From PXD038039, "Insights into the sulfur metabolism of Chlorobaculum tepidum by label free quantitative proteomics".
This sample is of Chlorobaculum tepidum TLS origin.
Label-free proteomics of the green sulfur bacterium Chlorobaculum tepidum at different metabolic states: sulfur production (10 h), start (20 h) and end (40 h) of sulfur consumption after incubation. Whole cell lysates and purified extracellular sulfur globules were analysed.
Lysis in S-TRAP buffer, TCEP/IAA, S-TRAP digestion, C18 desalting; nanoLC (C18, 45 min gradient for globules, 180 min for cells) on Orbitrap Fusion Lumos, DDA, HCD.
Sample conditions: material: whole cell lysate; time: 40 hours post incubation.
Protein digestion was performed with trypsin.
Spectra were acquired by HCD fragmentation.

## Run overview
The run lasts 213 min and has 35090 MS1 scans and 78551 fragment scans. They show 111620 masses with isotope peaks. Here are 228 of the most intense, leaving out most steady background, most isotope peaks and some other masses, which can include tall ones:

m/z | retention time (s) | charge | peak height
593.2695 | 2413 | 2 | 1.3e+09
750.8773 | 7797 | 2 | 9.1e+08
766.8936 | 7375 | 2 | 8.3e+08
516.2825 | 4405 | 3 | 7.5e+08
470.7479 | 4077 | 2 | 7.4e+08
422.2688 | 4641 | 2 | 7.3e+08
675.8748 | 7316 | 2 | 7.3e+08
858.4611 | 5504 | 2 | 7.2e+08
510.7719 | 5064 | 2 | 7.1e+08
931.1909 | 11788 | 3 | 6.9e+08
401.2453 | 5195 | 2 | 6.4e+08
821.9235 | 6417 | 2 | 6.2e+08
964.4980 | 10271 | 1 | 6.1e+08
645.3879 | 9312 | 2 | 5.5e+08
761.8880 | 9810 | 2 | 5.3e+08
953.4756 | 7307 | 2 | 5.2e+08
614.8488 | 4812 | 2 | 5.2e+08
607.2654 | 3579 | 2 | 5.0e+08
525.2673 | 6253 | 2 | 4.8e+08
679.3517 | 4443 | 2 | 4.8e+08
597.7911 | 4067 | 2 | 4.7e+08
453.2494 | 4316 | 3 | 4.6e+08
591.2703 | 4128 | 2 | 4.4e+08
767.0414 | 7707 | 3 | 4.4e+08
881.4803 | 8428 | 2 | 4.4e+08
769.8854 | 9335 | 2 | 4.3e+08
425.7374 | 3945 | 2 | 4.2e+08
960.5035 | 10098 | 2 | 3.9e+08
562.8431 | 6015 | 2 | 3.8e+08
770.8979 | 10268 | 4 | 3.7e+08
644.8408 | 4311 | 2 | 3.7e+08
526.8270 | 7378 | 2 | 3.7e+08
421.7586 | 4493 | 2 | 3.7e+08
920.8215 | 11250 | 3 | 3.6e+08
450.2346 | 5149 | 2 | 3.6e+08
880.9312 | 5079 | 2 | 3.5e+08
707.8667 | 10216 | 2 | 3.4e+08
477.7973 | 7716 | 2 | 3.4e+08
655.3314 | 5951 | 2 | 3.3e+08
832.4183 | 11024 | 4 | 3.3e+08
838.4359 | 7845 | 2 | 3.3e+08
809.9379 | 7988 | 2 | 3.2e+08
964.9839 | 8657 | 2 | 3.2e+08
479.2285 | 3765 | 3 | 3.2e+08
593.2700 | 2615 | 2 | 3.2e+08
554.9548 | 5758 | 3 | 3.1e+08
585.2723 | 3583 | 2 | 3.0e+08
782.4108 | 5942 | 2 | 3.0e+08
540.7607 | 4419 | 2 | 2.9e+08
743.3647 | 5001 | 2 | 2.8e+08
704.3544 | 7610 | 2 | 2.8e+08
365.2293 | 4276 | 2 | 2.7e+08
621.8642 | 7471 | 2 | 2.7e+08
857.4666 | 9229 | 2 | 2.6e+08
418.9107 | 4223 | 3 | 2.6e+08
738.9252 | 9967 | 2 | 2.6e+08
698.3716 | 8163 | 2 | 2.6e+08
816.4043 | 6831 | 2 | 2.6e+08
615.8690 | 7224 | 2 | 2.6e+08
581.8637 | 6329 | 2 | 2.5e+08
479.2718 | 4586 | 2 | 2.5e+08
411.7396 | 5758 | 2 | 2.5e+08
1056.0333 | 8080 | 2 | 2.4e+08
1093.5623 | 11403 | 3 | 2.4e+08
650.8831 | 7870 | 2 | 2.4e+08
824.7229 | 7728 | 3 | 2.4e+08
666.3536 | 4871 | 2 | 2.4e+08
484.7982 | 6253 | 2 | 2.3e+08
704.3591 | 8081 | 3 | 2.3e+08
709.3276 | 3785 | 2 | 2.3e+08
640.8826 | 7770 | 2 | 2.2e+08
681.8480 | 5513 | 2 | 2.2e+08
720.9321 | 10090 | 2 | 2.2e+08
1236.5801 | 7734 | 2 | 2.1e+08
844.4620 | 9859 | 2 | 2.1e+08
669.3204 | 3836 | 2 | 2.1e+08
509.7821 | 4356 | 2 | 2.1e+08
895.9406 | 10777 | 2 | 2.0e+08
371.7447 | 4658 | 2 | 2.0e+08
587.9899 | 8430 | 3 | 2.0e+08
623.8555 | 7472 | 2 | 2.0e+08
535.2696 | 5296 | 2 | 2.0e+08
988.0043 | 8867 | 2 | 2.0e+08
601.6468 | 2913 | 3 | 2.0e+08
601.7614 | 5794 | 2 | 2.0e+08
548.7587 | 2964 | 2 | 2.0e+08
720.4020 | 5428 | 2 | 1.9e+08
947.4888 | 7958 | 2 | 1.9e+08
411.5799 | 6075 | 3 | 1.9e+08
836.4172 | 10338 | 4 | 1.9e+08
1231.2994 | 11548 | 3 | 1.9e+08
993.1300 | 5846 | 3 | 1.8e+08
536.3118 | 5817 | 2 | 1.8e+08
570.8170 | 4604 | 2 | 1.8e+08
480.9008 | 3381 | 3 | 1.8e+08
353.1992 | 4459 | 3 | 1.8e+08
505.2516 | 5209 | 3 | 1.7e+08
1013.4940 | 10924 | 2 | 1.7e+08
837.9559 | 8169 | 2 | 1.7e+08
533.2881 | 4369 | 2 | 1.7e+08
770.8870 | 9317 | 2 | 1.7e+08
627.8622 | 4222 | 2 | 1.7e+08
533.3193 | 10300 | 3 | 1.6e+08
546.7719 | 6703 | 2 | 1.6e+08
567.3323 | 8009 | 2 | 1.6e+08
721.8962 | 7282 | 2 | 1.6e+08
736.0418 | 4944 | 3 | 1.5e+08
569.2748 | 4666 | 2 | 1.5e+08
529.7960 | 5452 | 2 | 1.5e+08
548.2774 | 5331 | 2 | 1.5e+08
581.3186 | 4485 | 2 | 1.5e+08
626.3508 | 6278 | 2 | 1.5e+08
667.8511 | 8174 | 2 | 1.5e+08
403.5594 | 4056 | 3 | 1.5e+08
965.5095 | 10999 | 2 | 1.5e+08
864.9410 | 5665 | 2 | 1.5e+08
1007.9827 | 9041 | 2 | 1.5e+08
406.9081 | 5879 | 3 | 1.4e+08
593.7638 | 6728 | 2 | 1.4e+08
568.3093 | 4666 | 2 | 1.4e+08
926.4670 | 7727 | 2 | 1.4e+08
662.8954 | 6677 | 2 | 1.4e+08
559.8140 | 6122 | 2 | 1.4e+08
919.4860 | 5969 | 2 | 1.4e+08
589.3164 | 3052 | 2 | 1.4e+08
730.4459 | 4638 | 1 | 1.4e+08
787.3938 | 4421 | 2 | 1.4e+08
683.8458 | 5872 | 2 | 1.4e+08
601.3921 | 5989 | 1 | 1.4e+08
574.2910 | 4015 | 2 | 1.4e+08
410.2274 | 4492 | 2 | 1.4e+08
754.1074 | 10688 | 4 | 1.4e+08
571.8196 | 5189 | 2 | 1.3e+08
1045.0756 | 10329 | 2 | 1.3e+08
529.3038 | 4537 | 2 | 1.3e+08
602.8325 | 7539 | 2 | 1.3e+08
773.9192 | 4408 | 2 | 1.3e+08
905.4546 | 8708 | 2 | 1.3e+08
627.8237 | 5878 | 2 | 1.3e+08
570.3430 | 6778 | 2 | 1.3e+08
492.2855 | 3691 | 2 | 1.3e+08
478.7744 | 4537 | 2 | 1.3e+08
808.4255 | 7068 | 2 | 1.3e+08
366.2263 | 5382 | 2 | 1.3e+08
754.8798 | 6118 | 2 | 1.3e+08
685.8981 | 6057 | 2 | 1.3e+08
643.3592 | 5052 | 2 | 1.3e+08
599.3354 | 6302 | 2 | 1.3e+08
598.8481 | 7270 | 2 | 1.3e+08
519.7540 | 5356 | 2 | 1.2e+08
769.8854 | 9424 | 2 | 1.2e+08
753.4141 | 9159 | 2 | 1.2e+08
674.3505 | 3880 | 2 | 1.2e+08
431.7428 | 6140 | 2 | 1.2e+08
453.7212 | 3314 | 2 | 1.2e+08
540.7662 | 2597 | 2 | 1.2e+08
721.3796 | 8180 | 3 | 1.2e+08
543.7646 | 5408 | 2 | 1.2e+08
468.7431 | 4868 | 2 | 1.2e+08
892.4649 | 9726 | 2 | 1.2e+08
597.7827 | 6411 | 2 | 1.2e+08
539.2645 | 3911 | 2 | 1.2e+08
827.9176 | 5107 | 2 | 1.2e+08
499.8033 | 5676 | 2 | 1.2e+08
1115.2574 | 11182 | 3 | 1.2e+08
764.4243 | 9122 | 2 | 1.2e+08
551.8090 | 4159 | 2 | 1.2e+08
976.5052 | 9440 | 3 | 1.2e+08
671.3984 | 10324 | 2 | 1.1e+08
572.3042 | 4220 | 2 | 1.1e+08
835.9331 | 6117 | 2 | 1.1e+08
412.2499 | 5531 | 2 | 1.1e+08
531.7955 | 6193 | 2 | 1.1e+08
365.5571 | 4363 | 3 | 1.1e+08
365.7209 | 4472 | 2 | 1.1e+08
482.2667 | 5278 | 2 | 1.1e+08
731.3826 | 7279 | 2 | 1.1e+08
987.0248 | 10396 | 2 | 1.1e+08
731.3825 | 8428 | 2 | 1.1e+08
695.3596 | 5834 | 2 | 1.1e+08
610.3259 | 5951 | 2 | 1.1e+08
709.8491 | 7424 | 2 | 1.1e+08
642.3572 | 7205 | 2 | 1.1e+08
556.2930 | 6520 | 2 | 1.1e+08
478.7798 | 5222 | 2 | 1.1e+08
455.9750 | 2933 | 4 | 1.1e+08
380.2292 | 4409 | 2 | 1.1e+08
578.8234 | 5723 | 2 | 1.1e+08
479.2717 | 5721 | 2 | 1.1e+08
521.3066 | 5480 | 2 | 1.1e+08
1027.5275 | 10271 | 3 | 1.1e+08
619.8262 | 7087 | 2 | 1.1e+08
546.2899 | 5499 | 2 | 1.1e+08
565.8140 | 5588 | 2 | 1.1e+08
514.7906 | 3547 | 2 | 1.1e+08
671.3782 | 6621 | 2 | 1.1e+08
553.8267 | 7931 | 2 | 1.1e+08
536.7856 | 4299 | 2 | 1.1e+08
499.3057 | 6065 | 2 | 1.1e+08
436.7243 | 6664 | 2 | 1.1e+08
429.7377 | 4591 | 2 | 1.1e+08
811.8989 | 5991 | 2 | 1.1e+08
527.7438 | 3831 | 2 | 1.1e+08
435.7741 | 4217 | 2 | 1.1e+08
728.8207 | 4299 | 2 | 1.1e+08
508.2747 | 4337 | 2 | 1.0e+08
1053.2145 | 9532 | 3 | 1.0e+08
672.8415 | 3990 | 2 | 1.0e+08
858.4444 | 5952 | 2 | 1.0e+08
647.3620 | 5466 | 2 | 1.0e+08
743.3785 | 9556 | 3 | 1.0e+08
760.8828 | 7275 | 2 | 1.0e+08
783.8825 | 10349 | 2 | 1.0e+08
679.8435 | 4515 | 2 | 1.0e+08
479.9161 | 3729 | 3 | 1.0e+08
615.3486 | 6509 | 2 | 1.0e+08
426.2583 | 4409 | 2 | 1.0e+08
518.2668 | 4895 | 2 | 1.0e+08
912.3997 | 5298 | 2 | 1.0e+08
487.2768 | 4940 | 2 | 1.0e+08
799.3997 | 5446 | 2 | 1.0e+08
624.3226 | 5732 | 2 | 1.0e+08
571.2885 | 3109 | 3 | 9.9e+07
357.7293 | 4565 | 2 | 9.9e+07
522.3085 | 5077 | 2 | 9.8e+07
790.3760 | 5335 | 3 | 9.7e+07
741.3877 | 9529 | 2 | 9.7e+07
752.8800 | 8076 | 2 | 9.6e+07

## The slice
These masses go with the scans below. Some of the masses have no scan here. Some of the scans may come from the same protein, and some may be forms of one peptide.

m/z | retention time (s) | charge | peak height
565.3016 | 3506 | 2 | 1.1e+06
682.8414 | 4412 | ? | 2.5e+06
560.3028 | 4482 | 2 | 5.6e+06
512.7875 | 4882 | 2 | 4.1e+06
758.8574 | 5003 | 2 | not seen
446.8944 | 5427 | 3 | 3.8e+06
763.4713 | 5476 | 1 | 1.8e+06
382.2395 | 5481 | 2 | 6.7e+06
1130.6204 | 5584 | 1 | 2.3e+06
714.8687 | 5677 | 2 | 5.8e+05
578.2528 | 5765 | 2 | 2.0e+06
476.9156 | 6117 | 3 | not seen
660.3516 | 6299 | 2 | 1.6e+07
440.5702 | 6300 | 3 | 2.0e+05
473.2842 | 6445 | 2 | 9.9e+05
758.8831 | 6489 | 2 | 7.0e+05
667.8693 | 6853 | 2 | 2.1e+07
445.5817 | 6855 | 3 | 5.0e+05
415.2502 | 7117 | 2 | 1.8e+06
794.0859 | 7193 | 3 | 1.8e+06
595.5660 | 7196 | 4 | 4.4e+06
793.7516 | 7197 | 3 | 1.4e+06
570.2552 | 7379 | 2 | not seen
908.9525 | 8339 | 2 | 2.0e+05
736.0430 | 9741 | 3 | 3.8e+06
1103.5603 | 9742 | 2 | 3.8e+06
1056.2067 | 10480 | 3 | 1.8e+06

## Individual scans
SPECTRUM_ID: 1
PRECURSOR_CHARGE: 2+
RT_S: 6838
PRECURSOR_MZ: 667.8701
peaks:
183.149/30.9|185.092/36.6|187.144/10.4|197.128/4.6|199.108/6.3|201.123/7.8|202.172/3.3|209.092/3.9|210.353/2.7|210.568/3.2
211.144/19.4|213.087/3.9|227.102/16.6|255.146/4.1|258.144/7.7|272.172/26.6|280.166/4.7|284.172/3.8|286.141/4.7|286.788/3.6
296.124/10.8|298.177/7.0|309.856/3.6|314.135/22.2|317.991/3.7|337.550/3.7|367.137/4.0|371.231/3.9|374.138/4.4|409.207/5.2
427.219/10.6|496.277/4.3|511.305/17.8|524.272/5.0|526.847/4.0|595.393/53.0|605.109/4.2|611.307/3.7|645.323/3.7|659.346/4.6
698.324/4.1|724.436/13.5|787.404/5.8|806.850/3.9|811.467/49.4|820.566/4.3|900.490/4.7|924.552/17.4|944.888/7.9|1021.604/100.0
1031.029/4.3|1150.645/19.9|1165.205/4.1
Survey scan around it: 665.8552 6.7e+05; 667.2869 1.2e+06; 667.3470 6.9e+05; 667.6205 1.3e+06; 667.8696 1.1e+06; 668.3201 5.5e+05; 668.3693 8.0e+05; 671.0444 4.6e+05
Best candidate: SPEPLSEPLIPR
Assignment confidence: secure, 99%
Peak identities: 1021.604 y9+, 595.393 y5+, 811.467 y7+, 185.092 b2+, 183.149 PL-CO internal, 272.172 y2+, 314.135 b3+, 1150.645 y10+, 211.144 PL internal, 511.305 y9++, 924.552 y8+, 227.102 PE internal, 724.436 y6+, 296.124 b3-H2O+, 427.219 EPLS internal, 201.123 LS internal, 298.177 PLS internal, 199.108 PE-CO internal, 524.272 b5+, 286.141 a3+, 280.166 PLS-H2O internal, 496.277 a5+, 255.146 y2-NH3+, 209.092 PE-H2O internal, 611.307 b6+

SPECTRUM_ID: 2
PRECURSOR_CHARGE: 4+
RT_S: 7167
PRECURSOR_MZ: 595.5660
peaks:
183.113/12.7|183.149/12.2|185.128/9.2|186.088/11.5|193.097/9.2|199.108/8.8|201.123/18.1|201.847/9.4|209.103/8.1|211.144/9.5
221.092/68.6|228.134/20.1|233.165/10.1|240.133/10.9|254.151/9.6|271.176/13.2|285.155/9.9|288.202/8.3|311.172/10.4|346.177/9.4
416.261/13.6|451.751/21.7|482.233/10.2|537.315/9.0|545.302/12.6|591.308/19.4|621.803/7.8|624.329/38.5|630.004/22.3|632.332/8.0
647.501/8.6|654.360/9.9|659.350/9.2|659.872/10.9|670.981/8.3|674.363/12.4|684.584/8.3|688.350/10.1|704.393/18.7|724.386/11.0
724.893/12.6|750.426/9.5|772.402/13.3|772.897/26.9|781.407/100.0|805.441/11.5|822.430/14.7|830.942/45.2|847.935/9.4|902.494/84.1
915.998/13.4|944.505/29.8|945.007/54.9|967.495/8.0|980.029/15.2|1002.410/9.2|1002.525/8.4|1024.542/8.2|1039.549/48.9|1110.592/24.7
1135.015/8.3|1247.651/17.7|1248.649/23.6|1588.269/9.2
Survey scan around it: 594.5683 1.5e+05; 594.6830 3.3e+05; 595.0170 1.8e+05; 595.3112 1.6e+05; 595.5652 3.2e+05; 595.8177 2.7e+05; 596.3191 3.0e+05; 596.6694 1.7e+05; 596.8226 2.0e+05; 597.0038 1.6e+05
Best candidate: YGVTAGGLVNTVHAHPTLSETVR
Assignment confidence: secure, 99%
Peak identities: 781.407 y14++, 902.494 y8+, 221.092 b2+, 945.007 y18++ isotope, 1039.549 y9+, 830.942 y15++, 624.329 y11++, 944.505 y18++, 772.897 y14-NH3++, 1110.592 y10+, 1248.649 y11+ isotope, 630.004 y18+++, 451.751 y8++, 228.134 GGL internal, 591.308 y5+, 704.393 y6+, 201.123 VT internal, 1247.651 y11+, 980.029 y19++, 822.430 y15-NH3++, 915.998 y17++, 772.402 y14-H2O++, 183.113 VT-H2O internal, 724.893 y13++ isotope, 186.088 AGG internal, 805.441 y7+, 724.386 y13++, 193.097 a2+, 199.108 PT internal, 209.103 HA internal

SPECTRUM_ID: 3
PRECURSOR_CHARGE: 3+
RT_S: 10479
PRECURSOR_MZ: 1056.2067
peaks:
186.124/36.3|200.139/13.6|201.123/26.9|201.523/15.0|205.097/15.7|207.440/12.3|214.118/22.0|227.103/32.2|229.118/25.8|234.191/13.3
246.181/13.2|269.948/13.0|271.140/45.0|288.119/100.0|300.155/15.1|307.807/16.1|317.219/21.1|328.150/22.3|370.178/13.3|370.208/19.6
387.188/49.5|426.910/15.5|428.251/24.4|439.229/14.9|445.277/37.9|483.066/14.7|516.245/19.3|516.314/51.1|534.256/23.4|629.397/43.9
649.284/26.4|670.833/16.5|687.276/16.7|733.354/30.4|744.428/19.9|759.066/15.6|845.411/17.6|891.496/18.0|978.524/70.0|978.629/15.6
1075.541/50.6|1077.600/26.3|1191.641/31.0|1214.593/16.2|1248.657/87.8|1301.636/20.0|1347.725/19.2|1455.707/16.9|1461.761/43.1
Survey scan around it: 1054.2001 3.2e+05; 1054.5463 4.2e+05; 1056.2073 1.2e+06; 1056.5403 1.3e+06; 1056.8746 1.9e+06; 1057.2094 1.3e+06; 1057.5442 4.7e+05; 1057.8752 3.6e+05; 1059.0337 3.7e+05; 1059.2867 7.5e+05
Best candidate: SAEVFDLAKNPETFGVNVGNVSFDLAQAVK
Assignment confidence: secure, 99%
Peak identities: 288.119 b3+, 1248.657 y12+, 978.524 y9+, 516.314 y5+, 1075.541 b10+, 387.188 b4+, 271.140 GVN internal, 629.397 y6+, 1461.761 y14+, 445.277 y4+, 186.124 VN-CO internal, 227.103 PE internal, 1191.641 y11+, 201.123 EV-CO internal, 649.284 b6+, 1077.600 y10+, 229.118 EV internal, 428.251 y4-NH3+, 534.256 b5+, 328.150 PET internal, 214.118 VN internal, 317.219 y3+, 1301.636 b12+, 744.428 y7+, 370.208 GVNV internal, 516.245 b5-H2O+, 1347.725 y13+, 891.496 y8+, 205.097 FG internal, 300.155 AEV internal, 200.139 AK internal, 246.181 y2+

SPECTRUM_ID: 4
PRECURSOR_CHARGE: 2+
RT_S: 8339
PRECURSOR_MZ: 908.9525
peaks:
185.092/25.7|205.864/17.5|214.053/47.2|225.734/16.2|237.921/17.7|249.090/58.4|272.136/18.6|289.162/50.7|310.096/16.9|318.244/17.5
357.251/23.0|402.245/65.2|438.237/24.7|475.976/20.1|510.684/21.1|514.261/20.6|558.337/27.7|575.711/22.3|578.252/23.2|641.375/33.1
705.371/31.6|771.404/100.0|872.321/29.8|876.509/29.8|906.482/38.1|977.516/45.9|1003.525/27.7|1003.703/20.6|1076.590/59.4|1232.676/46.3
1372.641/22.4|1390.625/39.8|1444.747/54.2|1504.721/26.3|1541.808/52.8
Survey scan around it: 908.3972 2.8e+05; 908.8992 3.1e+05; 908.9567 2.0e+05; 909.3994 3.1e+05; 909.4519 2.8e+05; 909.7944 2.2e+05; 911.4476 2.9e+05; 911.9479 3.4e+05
Best candidate: M(ox)QPPDGVVAGVVNAFGSR
Assignment confidence: probable, 90%
Peak identities: 771.404 y16++, 1076.590 y11+, 1444.747 y15+, 1541.808 y16+, 1232.676 y13+, 977.516 y10+, 906.482 y9+, 1003.525 b11-CH4SO+

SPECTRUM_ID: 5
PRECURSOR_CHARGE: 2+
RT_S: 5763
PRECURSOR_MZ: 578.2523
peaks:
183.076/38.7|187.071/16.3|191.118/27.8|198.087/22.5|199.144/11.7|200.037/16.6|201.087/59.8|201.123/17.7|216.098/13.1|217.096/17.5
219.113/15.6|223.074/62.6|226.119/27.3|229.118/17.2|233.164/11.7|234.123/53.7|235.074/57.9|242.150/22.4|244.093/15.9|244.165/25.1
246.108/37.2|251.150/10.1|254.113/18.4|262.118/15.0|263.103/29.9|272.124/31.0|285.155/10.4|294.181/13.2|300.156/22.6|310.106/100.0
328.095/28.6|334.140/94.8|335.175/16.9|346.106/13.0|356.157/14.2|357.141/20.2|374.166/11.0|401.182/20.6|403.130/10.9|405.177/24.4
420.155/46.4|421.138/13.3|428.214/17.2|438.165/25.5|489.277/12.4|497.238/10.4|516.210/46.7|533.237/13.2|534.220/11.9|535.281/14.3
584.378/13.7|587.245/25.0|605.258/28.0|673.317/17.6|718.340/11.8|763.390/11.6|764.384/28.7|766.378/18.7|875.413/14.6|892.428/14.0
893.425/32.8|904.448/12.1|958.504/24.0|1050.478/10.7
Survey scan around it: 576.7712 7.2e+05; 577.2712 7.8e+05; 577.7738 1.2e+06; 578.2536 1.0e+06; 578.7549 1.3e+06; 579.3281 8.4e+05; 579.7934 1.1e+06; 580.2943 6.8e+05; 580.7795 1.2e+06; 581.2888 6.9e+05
Best candidate: EAAFDALQSM(ox)G
Assignment confidence: secure, 99%
Peak identities: 310.106 y3+, 334.140 AFD internal, 223.074 y2+, 201.087 b2+, 516.210 b5-H2O+, 420.155 y4-H2O+, 183.076 b2-H2O+, 246.108 y3-CH4SO+, 272.124 b3+, 605.258 b6+, 438.165 y4+, 587.245 b6-H2O+, 405.177 AAFD internal, 300.156 DAL internal, 401.182 b4-H2O+, 254.113 b3-H2O+, 673.317 y7-CH4SO+, 428.214 DALQ internal, 421.138 y4-NH3+, 533.237 y5-H2O+, 534.220 b5+, 718.340 b7+, 374.166 y4-CH4SO+

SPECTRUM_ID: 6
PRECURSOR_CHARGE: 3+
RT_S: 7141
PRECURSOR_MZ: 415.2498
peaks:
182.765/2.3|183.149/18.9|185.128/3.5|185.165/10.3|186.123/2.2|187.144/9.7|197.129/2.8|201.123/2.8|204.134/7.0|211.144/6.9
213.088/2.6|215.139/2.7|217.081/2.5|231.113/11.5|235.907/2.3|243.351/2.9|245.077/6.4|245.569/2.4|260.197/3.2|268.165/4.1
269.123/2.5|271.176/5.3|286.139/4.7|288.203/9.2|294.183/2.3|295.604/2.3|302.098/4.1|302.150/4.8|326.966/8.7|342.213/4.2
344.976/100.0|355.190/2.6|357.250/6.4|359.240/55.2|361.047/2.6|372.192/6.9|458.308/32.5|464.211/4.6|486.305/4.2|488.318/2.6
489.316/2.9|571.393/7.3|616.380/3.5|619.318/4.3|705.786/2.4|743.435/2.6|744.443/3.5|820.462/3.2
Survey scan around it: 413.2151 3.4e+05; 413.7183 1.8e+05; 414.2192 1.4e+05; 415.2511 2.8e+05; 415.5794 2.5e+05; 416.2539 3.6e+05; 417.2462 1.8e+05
Best candidate: not identified

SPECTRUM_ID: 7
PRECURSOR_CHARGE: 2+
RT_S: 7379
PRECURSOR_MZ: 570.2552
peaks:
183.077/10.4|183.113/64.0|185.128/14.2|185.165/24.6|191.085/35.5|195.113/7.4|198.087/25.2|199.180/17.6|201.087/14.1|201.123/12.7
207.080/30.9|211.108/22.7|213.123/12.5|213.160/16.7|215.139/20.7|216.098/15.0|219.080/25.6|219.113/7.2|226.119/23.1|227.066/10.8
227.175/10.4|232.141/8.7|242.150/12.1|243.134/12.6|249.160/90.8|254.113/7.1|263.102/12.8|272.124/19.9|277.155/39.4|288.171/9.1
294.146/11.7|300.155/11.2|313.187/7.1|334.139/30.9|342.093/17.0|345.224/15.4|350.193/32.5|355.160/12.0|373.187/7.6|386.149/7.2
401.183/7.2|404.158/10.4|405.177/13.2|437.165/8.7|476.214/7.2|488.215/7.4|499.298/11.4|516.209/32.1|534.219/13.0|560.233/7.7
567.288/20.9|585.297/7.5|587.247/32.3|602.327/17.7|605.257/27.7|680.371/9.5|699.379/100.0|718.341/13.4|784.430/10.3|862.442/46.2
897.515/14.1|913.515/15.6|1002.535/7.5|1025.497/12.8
Relative to scan 5, this peptide measures about 15.99 Da lighter. Recurring here: that scan's b2+, b3+, b5+, b6+ and b7+. Shifted by that mass: scan 5's y2+ to 207.080.
Best candidate: EAAFDALQSMG
Assignment confidence: secure, 99%
Peak identities: 587.247 b6-H2O+, 516.209 b5-H2O+, 207.080 y2+, 605.257 b6+, 272.124 b3+, 201.087 b2+, 718.341 b7+, 534.219 b5+, 183.077 b2-H2O+, 404.158 y4-H2O+, 401.183 b4-H2O+, 254.113 b3-H2O+

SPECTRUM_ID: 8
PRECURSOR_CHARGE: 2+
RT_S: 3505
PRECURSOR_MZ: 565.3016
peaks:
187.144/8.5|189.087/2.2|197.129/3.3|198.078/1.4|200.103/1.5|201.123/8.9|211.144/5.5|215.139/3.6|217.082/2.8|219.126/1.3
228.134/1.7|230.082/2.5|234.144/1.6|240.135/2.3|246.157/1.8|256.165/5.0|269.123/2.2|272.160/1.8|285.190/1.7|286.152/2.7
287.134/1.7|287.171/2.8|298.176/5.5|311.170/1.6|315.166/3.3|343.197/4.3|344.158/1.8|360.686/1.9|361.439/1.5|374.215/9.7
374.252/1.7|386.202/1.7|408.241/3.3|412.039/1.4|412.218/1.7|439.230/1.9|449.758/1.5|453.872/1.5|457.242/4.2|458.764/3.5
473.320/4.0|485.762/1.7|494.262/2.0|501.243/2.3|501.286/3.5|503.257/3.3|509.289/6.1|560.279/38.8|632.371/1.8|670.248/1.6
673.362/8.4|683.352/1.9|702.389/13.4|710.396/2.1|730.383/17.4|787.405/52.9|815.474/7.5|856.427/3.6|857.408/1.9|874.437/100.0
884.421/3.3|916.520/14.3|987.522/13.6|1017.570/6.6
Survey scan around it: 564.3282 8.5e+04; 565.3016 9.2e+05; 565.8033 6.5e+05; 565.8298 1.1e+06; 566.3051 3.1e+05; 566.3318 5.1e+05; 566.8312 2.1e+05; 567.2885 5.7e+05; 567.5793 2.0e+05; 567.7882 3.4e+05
Best candidate: AALSGGIGEAQR
Assignment confidence: secure, 99%
Peak identities: 874.437 y9+, 787.405 y8+, 560.279 y5+, 730.383 y7+, 987.522 y10+, 374.215 y3+, 201.123 LS internal, 673.362 y6+, 256.165 b3+, 343.197 b4+, 457.242 b6+, 856.427 y9-H2O+, 503.257 y4+, 315.166 LSGG internal, 286.152 y2-NH3+, 494.262 y10++, 857.408 y9-NH3+, 439.230 b6-H2O+, 272.160 ALS internal, 228.134 GGI internal, 200.103 AQ internal

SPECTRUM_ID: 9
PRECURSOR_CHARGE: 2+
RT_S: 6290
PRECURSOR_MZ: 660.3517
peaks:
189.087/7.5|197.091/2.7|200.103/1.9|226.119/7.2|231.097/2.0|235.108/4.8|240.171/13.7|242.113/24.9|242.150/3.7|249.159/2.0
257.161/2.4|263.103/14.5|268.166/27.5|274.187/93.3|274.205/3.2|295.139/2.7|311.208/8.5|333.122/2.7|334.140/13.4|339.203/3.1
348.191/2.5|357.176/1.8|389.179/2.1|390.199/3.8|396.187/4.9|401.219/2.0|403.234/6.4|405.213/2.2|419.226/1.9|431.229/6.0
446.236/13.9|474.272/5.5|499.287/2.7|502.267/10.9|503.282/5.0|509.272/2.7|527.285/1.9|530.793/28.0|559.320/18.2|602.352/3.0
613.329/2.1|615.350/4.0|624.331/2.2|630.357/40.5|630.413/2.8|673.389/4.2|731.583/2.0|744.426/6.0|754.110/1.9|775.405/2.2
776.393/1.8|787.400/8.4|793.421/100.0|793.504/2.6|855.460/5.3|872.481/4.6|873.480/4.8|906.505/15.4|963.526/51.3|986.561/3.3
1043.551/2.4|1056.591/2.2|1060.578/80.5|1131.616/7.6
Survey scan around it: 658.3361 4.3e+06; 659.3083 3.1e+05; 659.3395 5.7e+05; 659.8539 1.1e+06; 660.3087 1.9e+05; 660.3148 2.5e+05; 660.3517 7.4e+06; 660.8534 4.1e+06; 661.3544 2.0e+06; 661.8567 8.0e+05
Best candidate: TSAPGIYAIGDVR
Assignment confidence: secure, 99%
Peak identities: 793.421 y7+, 274.187 y2+, 1060.578 y10+, 963.526 y9+, 630.357 y6+, 530.793 y10++, 268.166 PGI internal, 242.113 b3-H2O+, 559.320 y5+, 906.505 y8+, 446.236 y4+, 502.267 PGIYA internal, 1131.616 y11+, 189.087 b2+, 226.119 APG internal, 431.229 PGIY internal, 396.187 b5-H2O+, 235.108 YA internal, 615.350 PGIYAI internal, 242.150 AIG internal, 339.203 APGI internal, 499.287 a6+, 509.272 b6-H2O+, 348.191 IYA internal, 1043.551 y10-NH3+, 257.161 y2-NH3+, 405.213 GIYA internal, 775.405 y7-H2O+, 613.329 y6-NH3+, 527.285 b6+, 776.393 y7-NH3+, 357.176 b4+
Further peaks fit a co-eluting peptide: FDAIQAAVINEK/2 at m/z 659.85, with 263.103 b2+, 334.140 b3+, 390.199 y3+, 503.282 y4+, 602.352 y5+, 673.389 y6+, 744.426 y7+, 872.481 y8+

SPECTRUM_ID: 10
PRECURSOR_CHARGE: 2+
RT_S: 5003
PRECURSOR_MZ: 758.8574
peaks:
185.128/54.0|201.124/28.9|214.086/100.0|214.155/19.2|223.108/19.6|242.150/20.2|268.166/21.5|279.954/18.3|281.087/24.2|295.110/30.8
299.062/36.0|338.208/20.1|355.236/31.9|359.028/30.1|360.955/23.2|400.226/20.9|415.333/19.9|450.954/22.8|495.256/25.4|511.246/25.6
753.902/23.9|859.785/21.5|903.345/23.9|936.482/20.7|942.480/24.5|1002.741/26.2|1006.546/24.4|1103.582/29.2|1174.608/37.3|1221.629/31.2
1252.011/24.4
Best candidate: no confident match

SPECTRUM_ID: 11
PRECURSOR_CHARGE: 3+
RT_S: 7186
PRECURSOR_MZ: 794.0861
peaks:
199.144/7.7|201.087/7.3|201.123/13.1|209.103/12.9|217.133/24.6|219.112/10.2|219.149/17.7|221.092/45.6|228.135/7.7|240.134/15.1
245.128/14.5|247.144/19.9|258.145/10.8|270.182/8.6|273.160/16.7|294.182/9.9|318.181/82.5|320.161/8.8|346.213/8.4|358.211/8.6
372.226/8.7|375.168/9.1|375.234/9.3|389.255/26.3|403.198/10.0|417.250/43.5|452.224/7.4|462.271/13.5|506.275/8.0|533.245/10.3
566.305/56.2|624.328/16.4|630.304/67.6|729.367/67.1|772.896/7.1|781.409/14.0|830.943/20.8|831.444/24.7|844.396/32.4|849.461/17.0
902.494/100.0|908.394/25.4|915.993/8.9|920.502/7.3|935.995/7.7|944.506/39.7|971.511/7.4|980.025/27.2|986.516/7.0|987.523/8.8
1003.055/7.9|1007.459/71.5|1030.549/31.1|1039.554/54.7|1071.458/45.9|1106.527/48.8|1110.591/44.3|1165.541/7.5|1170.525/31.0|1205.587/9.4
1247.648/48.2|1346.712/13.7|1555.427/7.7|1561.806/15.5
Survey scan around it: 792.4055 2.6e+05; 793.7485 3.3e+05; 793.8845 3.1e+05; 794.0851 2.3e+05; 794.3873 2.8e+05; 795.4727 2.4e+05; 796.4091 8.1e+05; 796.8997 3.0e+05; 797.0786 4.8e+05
Best candidate: YGVTAGGLVNTVHAHPTLSETVR as its M+1 isotope
Assignment confidence: secure, 99%
Peak identities: 902.494 y8+, 1039.554 y9+, 1247.648 y11+, 221.092 b2+, 1110.591 y10+, 944.506 y18++, 1030.549 y20++, 980.025 y19++, 831.444 y15++ isotope, 830.943 y15++, 624.328 y11++, 1561.806 y14+, 240.134 GVT-H2O internal, 781.409 y14++, 1346.712 y12+, 258.145 GVT internal, 403.198 b4-H2O+, 375.234 y3+, 915.993 y17++, 320.161 b3+, 270.182 GLV internal, 358.211 y3-NH3+, 935.995 y18-NH3++, 228.135 GGL internal, 971.511 y19-NH3++, 452.224 NTVH internal, 772.896 y14-NH3++

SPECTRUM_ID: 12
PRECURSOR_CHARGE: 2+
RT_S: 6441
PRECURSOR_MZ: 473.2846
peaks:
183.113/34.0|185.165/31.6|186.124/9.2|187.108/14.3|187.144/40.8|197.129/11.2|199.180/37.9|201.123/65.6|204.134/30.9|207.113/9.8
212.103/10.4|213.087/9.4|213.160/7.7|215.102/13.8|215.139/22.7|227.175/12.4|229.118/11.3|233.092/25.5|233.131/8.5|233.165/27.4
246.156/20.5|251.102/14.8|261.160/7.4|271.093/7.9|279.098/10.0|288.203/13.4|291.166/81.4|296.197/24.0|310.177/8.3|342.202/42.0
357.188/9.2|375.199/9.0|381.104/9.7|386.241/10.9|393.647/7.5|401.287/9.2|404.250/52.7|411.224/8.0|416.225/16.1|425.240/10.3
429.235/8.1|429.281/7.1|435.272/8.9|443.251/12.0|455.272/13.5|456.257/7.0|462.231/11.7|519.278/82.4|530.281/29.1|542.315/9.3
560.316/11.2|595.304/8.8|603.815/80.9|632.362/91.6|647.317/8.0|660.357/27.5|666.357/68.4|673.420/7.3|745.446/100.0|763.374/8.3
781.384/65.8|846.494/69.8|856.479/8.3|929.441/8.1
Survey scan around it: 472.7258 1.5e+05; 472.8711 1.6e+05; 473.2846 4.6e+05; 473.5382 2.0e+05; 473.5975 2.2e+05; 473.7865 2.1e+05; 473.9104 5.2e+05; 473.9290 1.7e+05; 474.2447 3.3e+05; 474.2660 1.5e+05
Best candidate: VTLIDLSGK
Assignment confidence: secure, 99%
Peak identities: 745.446 y7+, 632.362 y6+, 519.278 y5+, 291.166 y3+, 846.494 y8+, 201.123 b2+, 404.250 y4+, 342.202 LID internal, 187.144 TL-CO internal, 199.180 LI-CO internal, 183.113 b2-H2O+, 204.134 y2+, 296.197 b3-H2O+, 215.139 TL internal, 187.108 y2-NH3+, 227.175 LI internal, 443.251 TLID internal, 229.118 ID internal, 197.129 TL-H2O internal, 386.241 y4-H2O+, 542.315 b5+, 186.124 y2-H2O+, 429.235 IDLS internal

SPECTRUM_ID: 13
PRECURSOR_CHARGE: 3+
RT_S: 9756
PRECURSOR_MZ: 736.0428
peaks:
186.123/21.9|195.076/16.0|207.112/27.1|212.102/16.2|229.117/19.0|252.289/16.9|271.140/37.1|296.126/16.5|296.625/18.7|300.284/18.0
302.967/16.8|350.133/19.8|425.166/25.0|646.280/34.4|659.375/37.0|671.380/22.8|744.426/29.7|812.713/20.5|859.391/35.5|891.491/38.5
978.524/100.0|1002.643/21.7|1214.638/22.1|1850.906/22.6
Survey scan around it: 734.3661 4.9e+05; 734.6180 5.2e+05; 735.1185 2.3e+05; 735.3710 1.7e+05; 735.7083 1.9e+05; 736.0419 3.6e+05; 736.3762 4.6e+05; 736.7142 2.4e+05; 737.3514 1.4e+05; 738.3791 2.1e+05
Relative to scan 3, the neutral mass is about 960.49 Da lighter. Recurring here: that scan's y7+, y8+ and y9+.
Best candidate: NPETFGVNVGNVSFDLAQAVK
Assignment confidence: probable, 90%
Peak identities: 978.524 y9+, 891.491 y8+, 271.140 GVN internal, 859.391 b8+, 646.280 b6+, 744.426 y7+, 425.166 b4-NH3+, 350.133 SFD internal, 229.117 DL internal, 212.102 b2+, 195.076 b2-NH3+

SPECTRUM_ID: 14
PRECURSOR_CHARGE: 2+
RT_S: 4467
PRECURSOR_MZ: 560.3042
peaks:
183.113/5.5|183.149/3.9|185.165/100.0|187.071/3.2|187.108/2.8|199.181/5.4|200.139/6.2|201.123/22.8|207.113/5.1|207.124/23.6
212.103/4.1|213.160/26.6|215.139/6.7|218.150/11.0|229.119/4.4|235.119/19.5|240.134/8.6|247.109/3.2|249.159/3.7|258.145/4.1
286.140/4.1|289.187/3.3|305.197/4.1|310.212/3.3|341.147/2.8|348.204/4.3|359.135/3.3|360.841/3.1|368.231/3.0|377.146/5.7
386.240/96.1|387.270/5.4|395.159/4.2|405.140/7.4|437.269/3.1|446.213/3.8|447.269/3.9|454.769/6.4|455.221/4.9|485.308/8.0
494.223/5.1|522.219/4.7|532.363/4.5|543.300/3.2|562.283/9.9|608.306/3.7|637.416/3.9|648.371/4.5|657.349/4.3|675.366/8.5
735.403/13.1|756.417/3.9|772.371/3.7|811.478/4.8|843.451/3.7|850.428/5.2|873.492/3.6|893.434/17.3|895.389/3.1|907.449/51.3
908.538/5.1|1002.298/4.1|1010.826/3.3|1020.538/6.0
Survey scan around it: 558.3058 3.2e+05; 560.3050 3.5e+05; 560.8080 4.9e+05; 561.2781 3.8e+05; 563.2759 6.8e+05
Best candidate: VIGDSYVPAAK
Assignment confidence: secure, 99%
Peak identities: 185.165 a2+, 386.240 y4+, 907.449 y9+, 213.160 b2+, 201.123 y2-NH3+, 735.403 y7+, 218.150 y2+, 240.134 PAA internal, 485.308 y5+, 200.139 y2-H2O+, 1020.538 y10+, 850.428 y8+, 648.371 y6+, 286.140 IGD internal, 289.187 y3+, 368.231 y4-H2O+

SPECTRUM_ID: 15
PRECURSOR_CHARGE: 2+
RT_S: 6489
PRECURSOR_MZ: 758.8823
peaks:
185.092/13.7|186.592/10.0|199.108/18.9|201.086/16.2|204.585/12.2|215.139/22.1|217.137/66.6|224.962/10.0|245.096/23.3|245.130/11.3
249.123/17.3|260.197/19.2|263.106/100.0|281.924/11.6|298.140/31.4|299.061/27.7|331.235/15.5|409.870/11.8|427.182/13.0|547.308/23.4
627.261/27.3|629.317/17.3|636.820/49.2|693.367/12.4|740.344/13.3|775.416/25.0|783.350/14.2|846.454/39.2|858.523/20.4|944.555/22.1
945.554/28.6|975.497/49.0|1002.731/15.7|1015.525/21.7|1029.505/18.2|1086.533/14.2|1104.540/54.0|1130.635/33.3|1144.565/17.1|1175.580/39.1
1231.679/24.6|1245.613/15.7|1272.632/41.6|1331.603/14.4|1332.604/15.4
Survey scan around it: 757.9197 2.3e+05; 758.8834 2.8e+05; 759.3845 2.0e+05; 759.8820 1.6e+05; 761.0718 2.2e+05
Best candidate: MLPAEEAEVSEALK
Assignment confidence: secure, 99%
Peak identities: 217.137 a2+, 1104.540 y10+, 636.820 y12++, 975.497 y9+, 1272.632 y12+, 846.454 y8+, 1175.580 y11+, 298.140 PAE internal, 627.261 PAEEAE internal, 775.416 y7+, 547.308 y5+, 260.197 y2+, 201.086 AE internal, 331.235 y3+, 1086.533 y10-H2O+, 427.182 PAEE internal, 693.367 y13++, 245.130 b2+

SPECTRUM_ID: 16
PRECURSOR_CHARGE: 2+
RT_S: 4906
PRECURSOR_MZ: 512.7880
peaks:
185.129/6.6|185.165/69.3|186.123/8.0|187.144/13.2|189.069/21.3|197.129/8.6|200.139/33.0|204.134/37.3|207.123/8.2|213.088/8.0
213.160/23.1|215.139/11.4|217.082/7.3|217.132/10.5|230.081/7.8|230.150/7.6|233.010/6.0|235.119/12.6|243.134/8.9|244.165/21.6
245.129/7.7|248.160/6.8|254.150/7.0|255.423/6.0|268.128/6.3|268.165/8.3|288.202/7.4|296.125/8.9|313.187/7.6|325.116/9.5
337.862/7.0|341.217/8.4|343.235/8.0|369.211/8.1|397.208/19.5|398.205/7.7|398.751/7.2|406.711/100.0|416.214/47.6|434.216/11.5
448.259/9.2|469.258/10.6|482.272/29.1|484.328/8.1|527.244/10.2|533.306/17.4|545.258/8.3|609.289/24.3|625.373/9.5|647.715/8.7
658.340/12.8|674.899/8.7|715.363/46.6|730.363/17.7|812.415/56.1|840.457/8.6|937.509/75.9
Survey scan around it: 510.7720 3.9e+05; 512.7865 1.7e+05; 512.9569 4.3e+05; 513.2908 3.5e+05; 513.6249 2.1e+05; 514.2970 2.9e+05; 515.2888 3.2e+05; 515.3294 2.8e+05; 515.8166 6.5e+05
Best candidate: VIPGLEPDGK
Assignment confidence: secure, 99%
Peak identities: 406.711 y8++, 185.165 a2+, 812.415 y8+, 416.214 y4+, 715.363 y7+, 204.134 y2+, 609.289 PGLEPD internal, 213.160 b2+, 397.208 PGLE internal, 658.340 y6+, 215.139 LE-CO internal, 527.244 y5-H2O+, 243.134 LE internal, 268.165 IPG internal, 545.258 y5+, 213.088 PD internal, 186.123 y2-H2O+, 398.205 y4-H2O+

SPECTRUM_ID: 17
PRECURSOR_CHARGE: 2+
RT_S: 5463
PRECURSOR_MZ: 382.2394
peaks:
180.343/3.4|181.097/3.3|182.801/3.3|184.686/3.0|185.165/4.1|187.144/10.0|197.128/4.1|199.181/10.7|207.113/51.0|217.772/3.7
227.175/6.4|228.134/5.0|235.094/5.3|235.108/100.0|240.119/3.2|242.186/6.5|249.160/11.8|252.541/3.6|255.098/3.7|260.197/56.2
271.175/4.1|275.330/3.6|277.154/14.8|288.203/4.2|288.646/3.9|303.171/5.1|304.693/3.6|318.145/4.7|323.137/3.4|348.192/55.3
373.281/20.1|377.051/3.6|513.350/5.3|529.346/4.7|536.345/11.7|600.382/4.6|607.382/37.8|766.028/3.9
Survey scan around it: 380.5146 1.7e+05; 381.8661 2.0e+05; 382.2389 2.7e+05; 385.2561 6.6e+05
Best candidate: GVAYLLK
Assignment confidence: secure, 98%
Peak identities: 260.197 y2+, 348.192 AYL internal, 607.382 y5+, 373.281 y3+, 536.345 y4+, 242.186 y2-H2O+, 228.134 b3+

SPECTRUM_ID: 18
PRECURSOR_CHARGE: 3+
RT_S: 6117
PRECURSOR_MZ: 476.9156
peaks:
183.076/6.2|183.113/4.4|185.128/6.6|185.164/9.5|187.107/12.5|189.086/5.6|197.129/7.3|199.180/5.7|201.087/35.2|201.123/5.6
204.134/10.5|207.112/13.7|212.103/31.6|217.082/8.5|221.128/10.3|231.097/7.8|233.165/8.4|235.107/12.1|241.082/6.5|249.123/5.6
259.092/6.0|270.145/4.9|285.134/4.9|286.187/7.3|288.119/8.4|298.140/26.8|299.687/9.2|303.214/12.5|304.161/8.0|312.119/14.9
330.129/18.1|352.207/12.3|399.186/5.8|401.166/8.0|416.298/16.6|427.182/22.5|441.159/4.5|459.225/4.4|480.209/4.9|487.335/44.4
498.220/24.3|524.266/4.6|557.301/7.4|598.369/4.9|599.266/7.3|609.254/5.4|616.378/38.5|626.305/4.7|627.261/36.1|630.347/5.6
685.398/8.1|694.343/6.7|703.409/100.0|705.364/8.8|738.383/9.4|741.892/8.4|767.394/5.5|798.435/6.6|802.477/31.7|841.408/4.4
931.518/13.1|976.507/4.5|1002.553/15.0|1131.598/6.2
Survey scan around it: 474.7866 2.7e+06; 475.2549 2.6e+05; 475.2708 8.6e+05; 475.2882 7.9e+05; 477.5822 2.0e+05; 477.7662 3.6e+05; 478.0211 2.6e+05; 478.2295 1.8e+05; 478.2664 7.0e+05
Best candidate: PAEEAEVSEALKR
Assignment confidence: secure, 99%
Peak identities: 703.409 y6+, 487.335 y4+, 616.378 y5+, 627.261 b6+, 201.087 AE internal, 802.477 y7+, 298.140 b3+, 498.220 b5+, 427.182 b4+, 330.129 AEE internal, 416.298 y3+, 1002.553 y9+, 312.119 AEE-H2O internal, 931.518 y8+, 303.214 y2+, 187.107 VS internal, 352.207 y6++, 299.687 y5-H2O++, 217.082 SE internal, 288.119 SEA internal, 685.398 y6-H2O+, 401.166 AEEA internal, 231.097 EE-CO internal, 557.301 y10-H2O++, 599.266 a6+, 286.187 y2-NH3+, 185.128 AL internal, 241.082 EE-H2O internal, 183.076 AE-H2O internal, 1131.598 y10+, 259.092 EE internal, 399.186 a4+, 189.086 SE-CO internal, 609.254 b6-H2O+, 480.209 b5-H2O+, 598.369 y5-H2O+, 270.145 a3+

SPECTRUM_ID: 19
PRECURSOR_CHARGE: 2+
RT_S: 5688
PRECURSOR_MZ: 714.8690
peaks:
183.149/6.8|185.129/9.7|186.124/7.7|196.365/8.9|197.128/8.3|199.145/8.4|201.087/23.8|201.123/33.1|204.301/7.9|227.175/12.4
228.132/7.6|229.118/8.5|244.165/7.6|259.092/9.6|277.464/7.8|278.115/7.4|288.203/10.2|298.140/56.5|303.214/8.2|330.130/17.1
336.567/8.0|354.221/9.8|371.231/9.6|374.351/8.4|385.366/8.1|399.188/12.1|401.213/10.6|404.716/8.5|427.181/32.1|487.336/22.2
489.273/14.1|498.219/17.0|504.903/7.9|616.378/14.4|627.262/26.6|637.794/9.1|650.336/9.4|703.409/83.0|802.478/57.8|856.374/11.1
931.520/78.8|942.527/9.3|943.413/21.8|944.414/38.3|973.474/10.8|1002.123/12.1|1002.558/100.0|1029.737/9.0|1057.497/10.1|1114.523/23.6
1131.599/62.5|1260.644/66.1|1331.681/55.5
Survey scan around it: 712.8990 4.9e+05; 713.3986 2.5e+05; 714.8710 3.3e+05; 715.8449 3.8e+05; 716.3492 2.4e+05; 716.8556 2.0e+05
The same neutral mass as scan 18, at another charge, but 7 min earlier. Recurring here: that scan's y2+, y4+, y5+, y6+, y7+, y8+, y9+ and y10+.
Best candidate: PAEEAEVSEALKR
Assignment confidence: secure, 99%
Peak identities: 1002.558 y9+, 703.409 y6+, 931.520 y8+, 1260.644 y11+, 1131.599 y10+, 802.478 y7+, 298.140 b3+, 1331.681 y12+, 201.123 EV-CO internal, 427.181 b4+, 627.262 b6+, 201.087 AE internal, 487.336 y4+, 330.130 AEE internal, 498.219 b5+, 616.378 y5+, 399.188 a4+, 185.129 AL internal, 259.092 EE internal, 229.118 EV internal, 303.214 y2+

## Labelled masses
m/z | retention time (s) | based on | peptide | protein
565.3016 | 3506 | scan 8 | AALSGGIGEAQR | Uncharacterized protein (Q8KEN0)
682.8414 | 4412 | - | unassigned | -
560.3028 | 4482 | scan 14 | VIGDSYVPAAK | Uncharacterized protein (Q8KEN0)
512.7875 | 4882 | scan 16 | VIPGLEPDGK | lpd
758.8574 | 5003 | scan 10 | unassigned | -
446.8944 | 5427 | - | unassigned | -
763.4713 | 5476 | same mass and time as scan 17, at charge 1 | GVAYLLK | lpd
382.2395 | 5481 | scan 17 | GVAYLLK | lpd
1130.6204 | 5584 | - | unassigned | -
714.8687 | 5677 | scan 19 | PAEEAEVSEALKR | lpd
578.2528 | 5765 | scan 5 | EAAFDALQSM(ox)G | lpd
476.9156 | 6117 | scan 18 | PAEEAEVSEALKR | lpd
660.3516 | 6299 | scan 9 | TSAPGIYAIGDVR | lpd
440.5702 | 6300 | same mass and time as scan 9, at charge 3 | TSAPGIYAIGDVR | lpd
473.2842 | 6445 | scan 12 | VTLIDLSGK | Uncharacterized protein (Q8KEN0)
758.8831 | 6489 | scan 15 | MLPAEEAEVSEALK | lpd
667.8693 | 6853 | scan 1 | SPEPLSEPLIPR | lpd
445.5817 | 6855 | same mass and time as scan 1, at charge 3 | SPEPLSEPLIPR | lpd
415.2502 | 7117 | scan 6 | unassigned | -
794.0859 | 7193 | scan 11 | YGVTAGGLVNTVHAHPTLSETVR as its M+1 isotope | lpd
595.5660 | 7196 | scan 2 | YGVTAGGLVNTVHAHPTLSETVR | lpd
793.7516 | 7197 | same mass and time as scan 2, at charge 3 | YGVTAGGLVNTVHAHPTLSETVR | lpd
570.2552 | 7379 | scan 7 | EAAFDALQSMG | lpd
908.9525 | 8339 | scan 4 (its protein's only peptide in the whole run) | M(ox)QPPDGVVAGVVNAFGSR | Uncharacterized protein (Q4W552) (rests on one peptide)
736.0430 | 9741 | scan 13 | NPETFGVNVGNVSFDLAQAVK | lpd
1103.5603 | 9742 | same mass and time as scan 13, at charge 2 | NPETFGVNVGNVSFDLAQAVK | lpd
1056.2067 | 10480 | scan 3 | SAEVFDLAKNPETFGVNVGNVSFDLAQAVK | lpd

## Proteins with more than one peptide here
- Scans 1, 2, 3, 5, 7, 9, 11, 13, 15, 16, 17, 18 and 19: 10 peptides of Dihydrolipoyl dehydrogenase (lpd, Q8KCW2). These scans cover residues 62-91, 103-109, 155-164, 214-228, 307-319, 343-354 and 436-469 of its 469 residues.
- Scans 8, 12 and 14: 3 peptides of Uncharacterized protein (CT0657, Q8KEN0). These scans cover residues 83-102 and 117-128 of its 181 residues.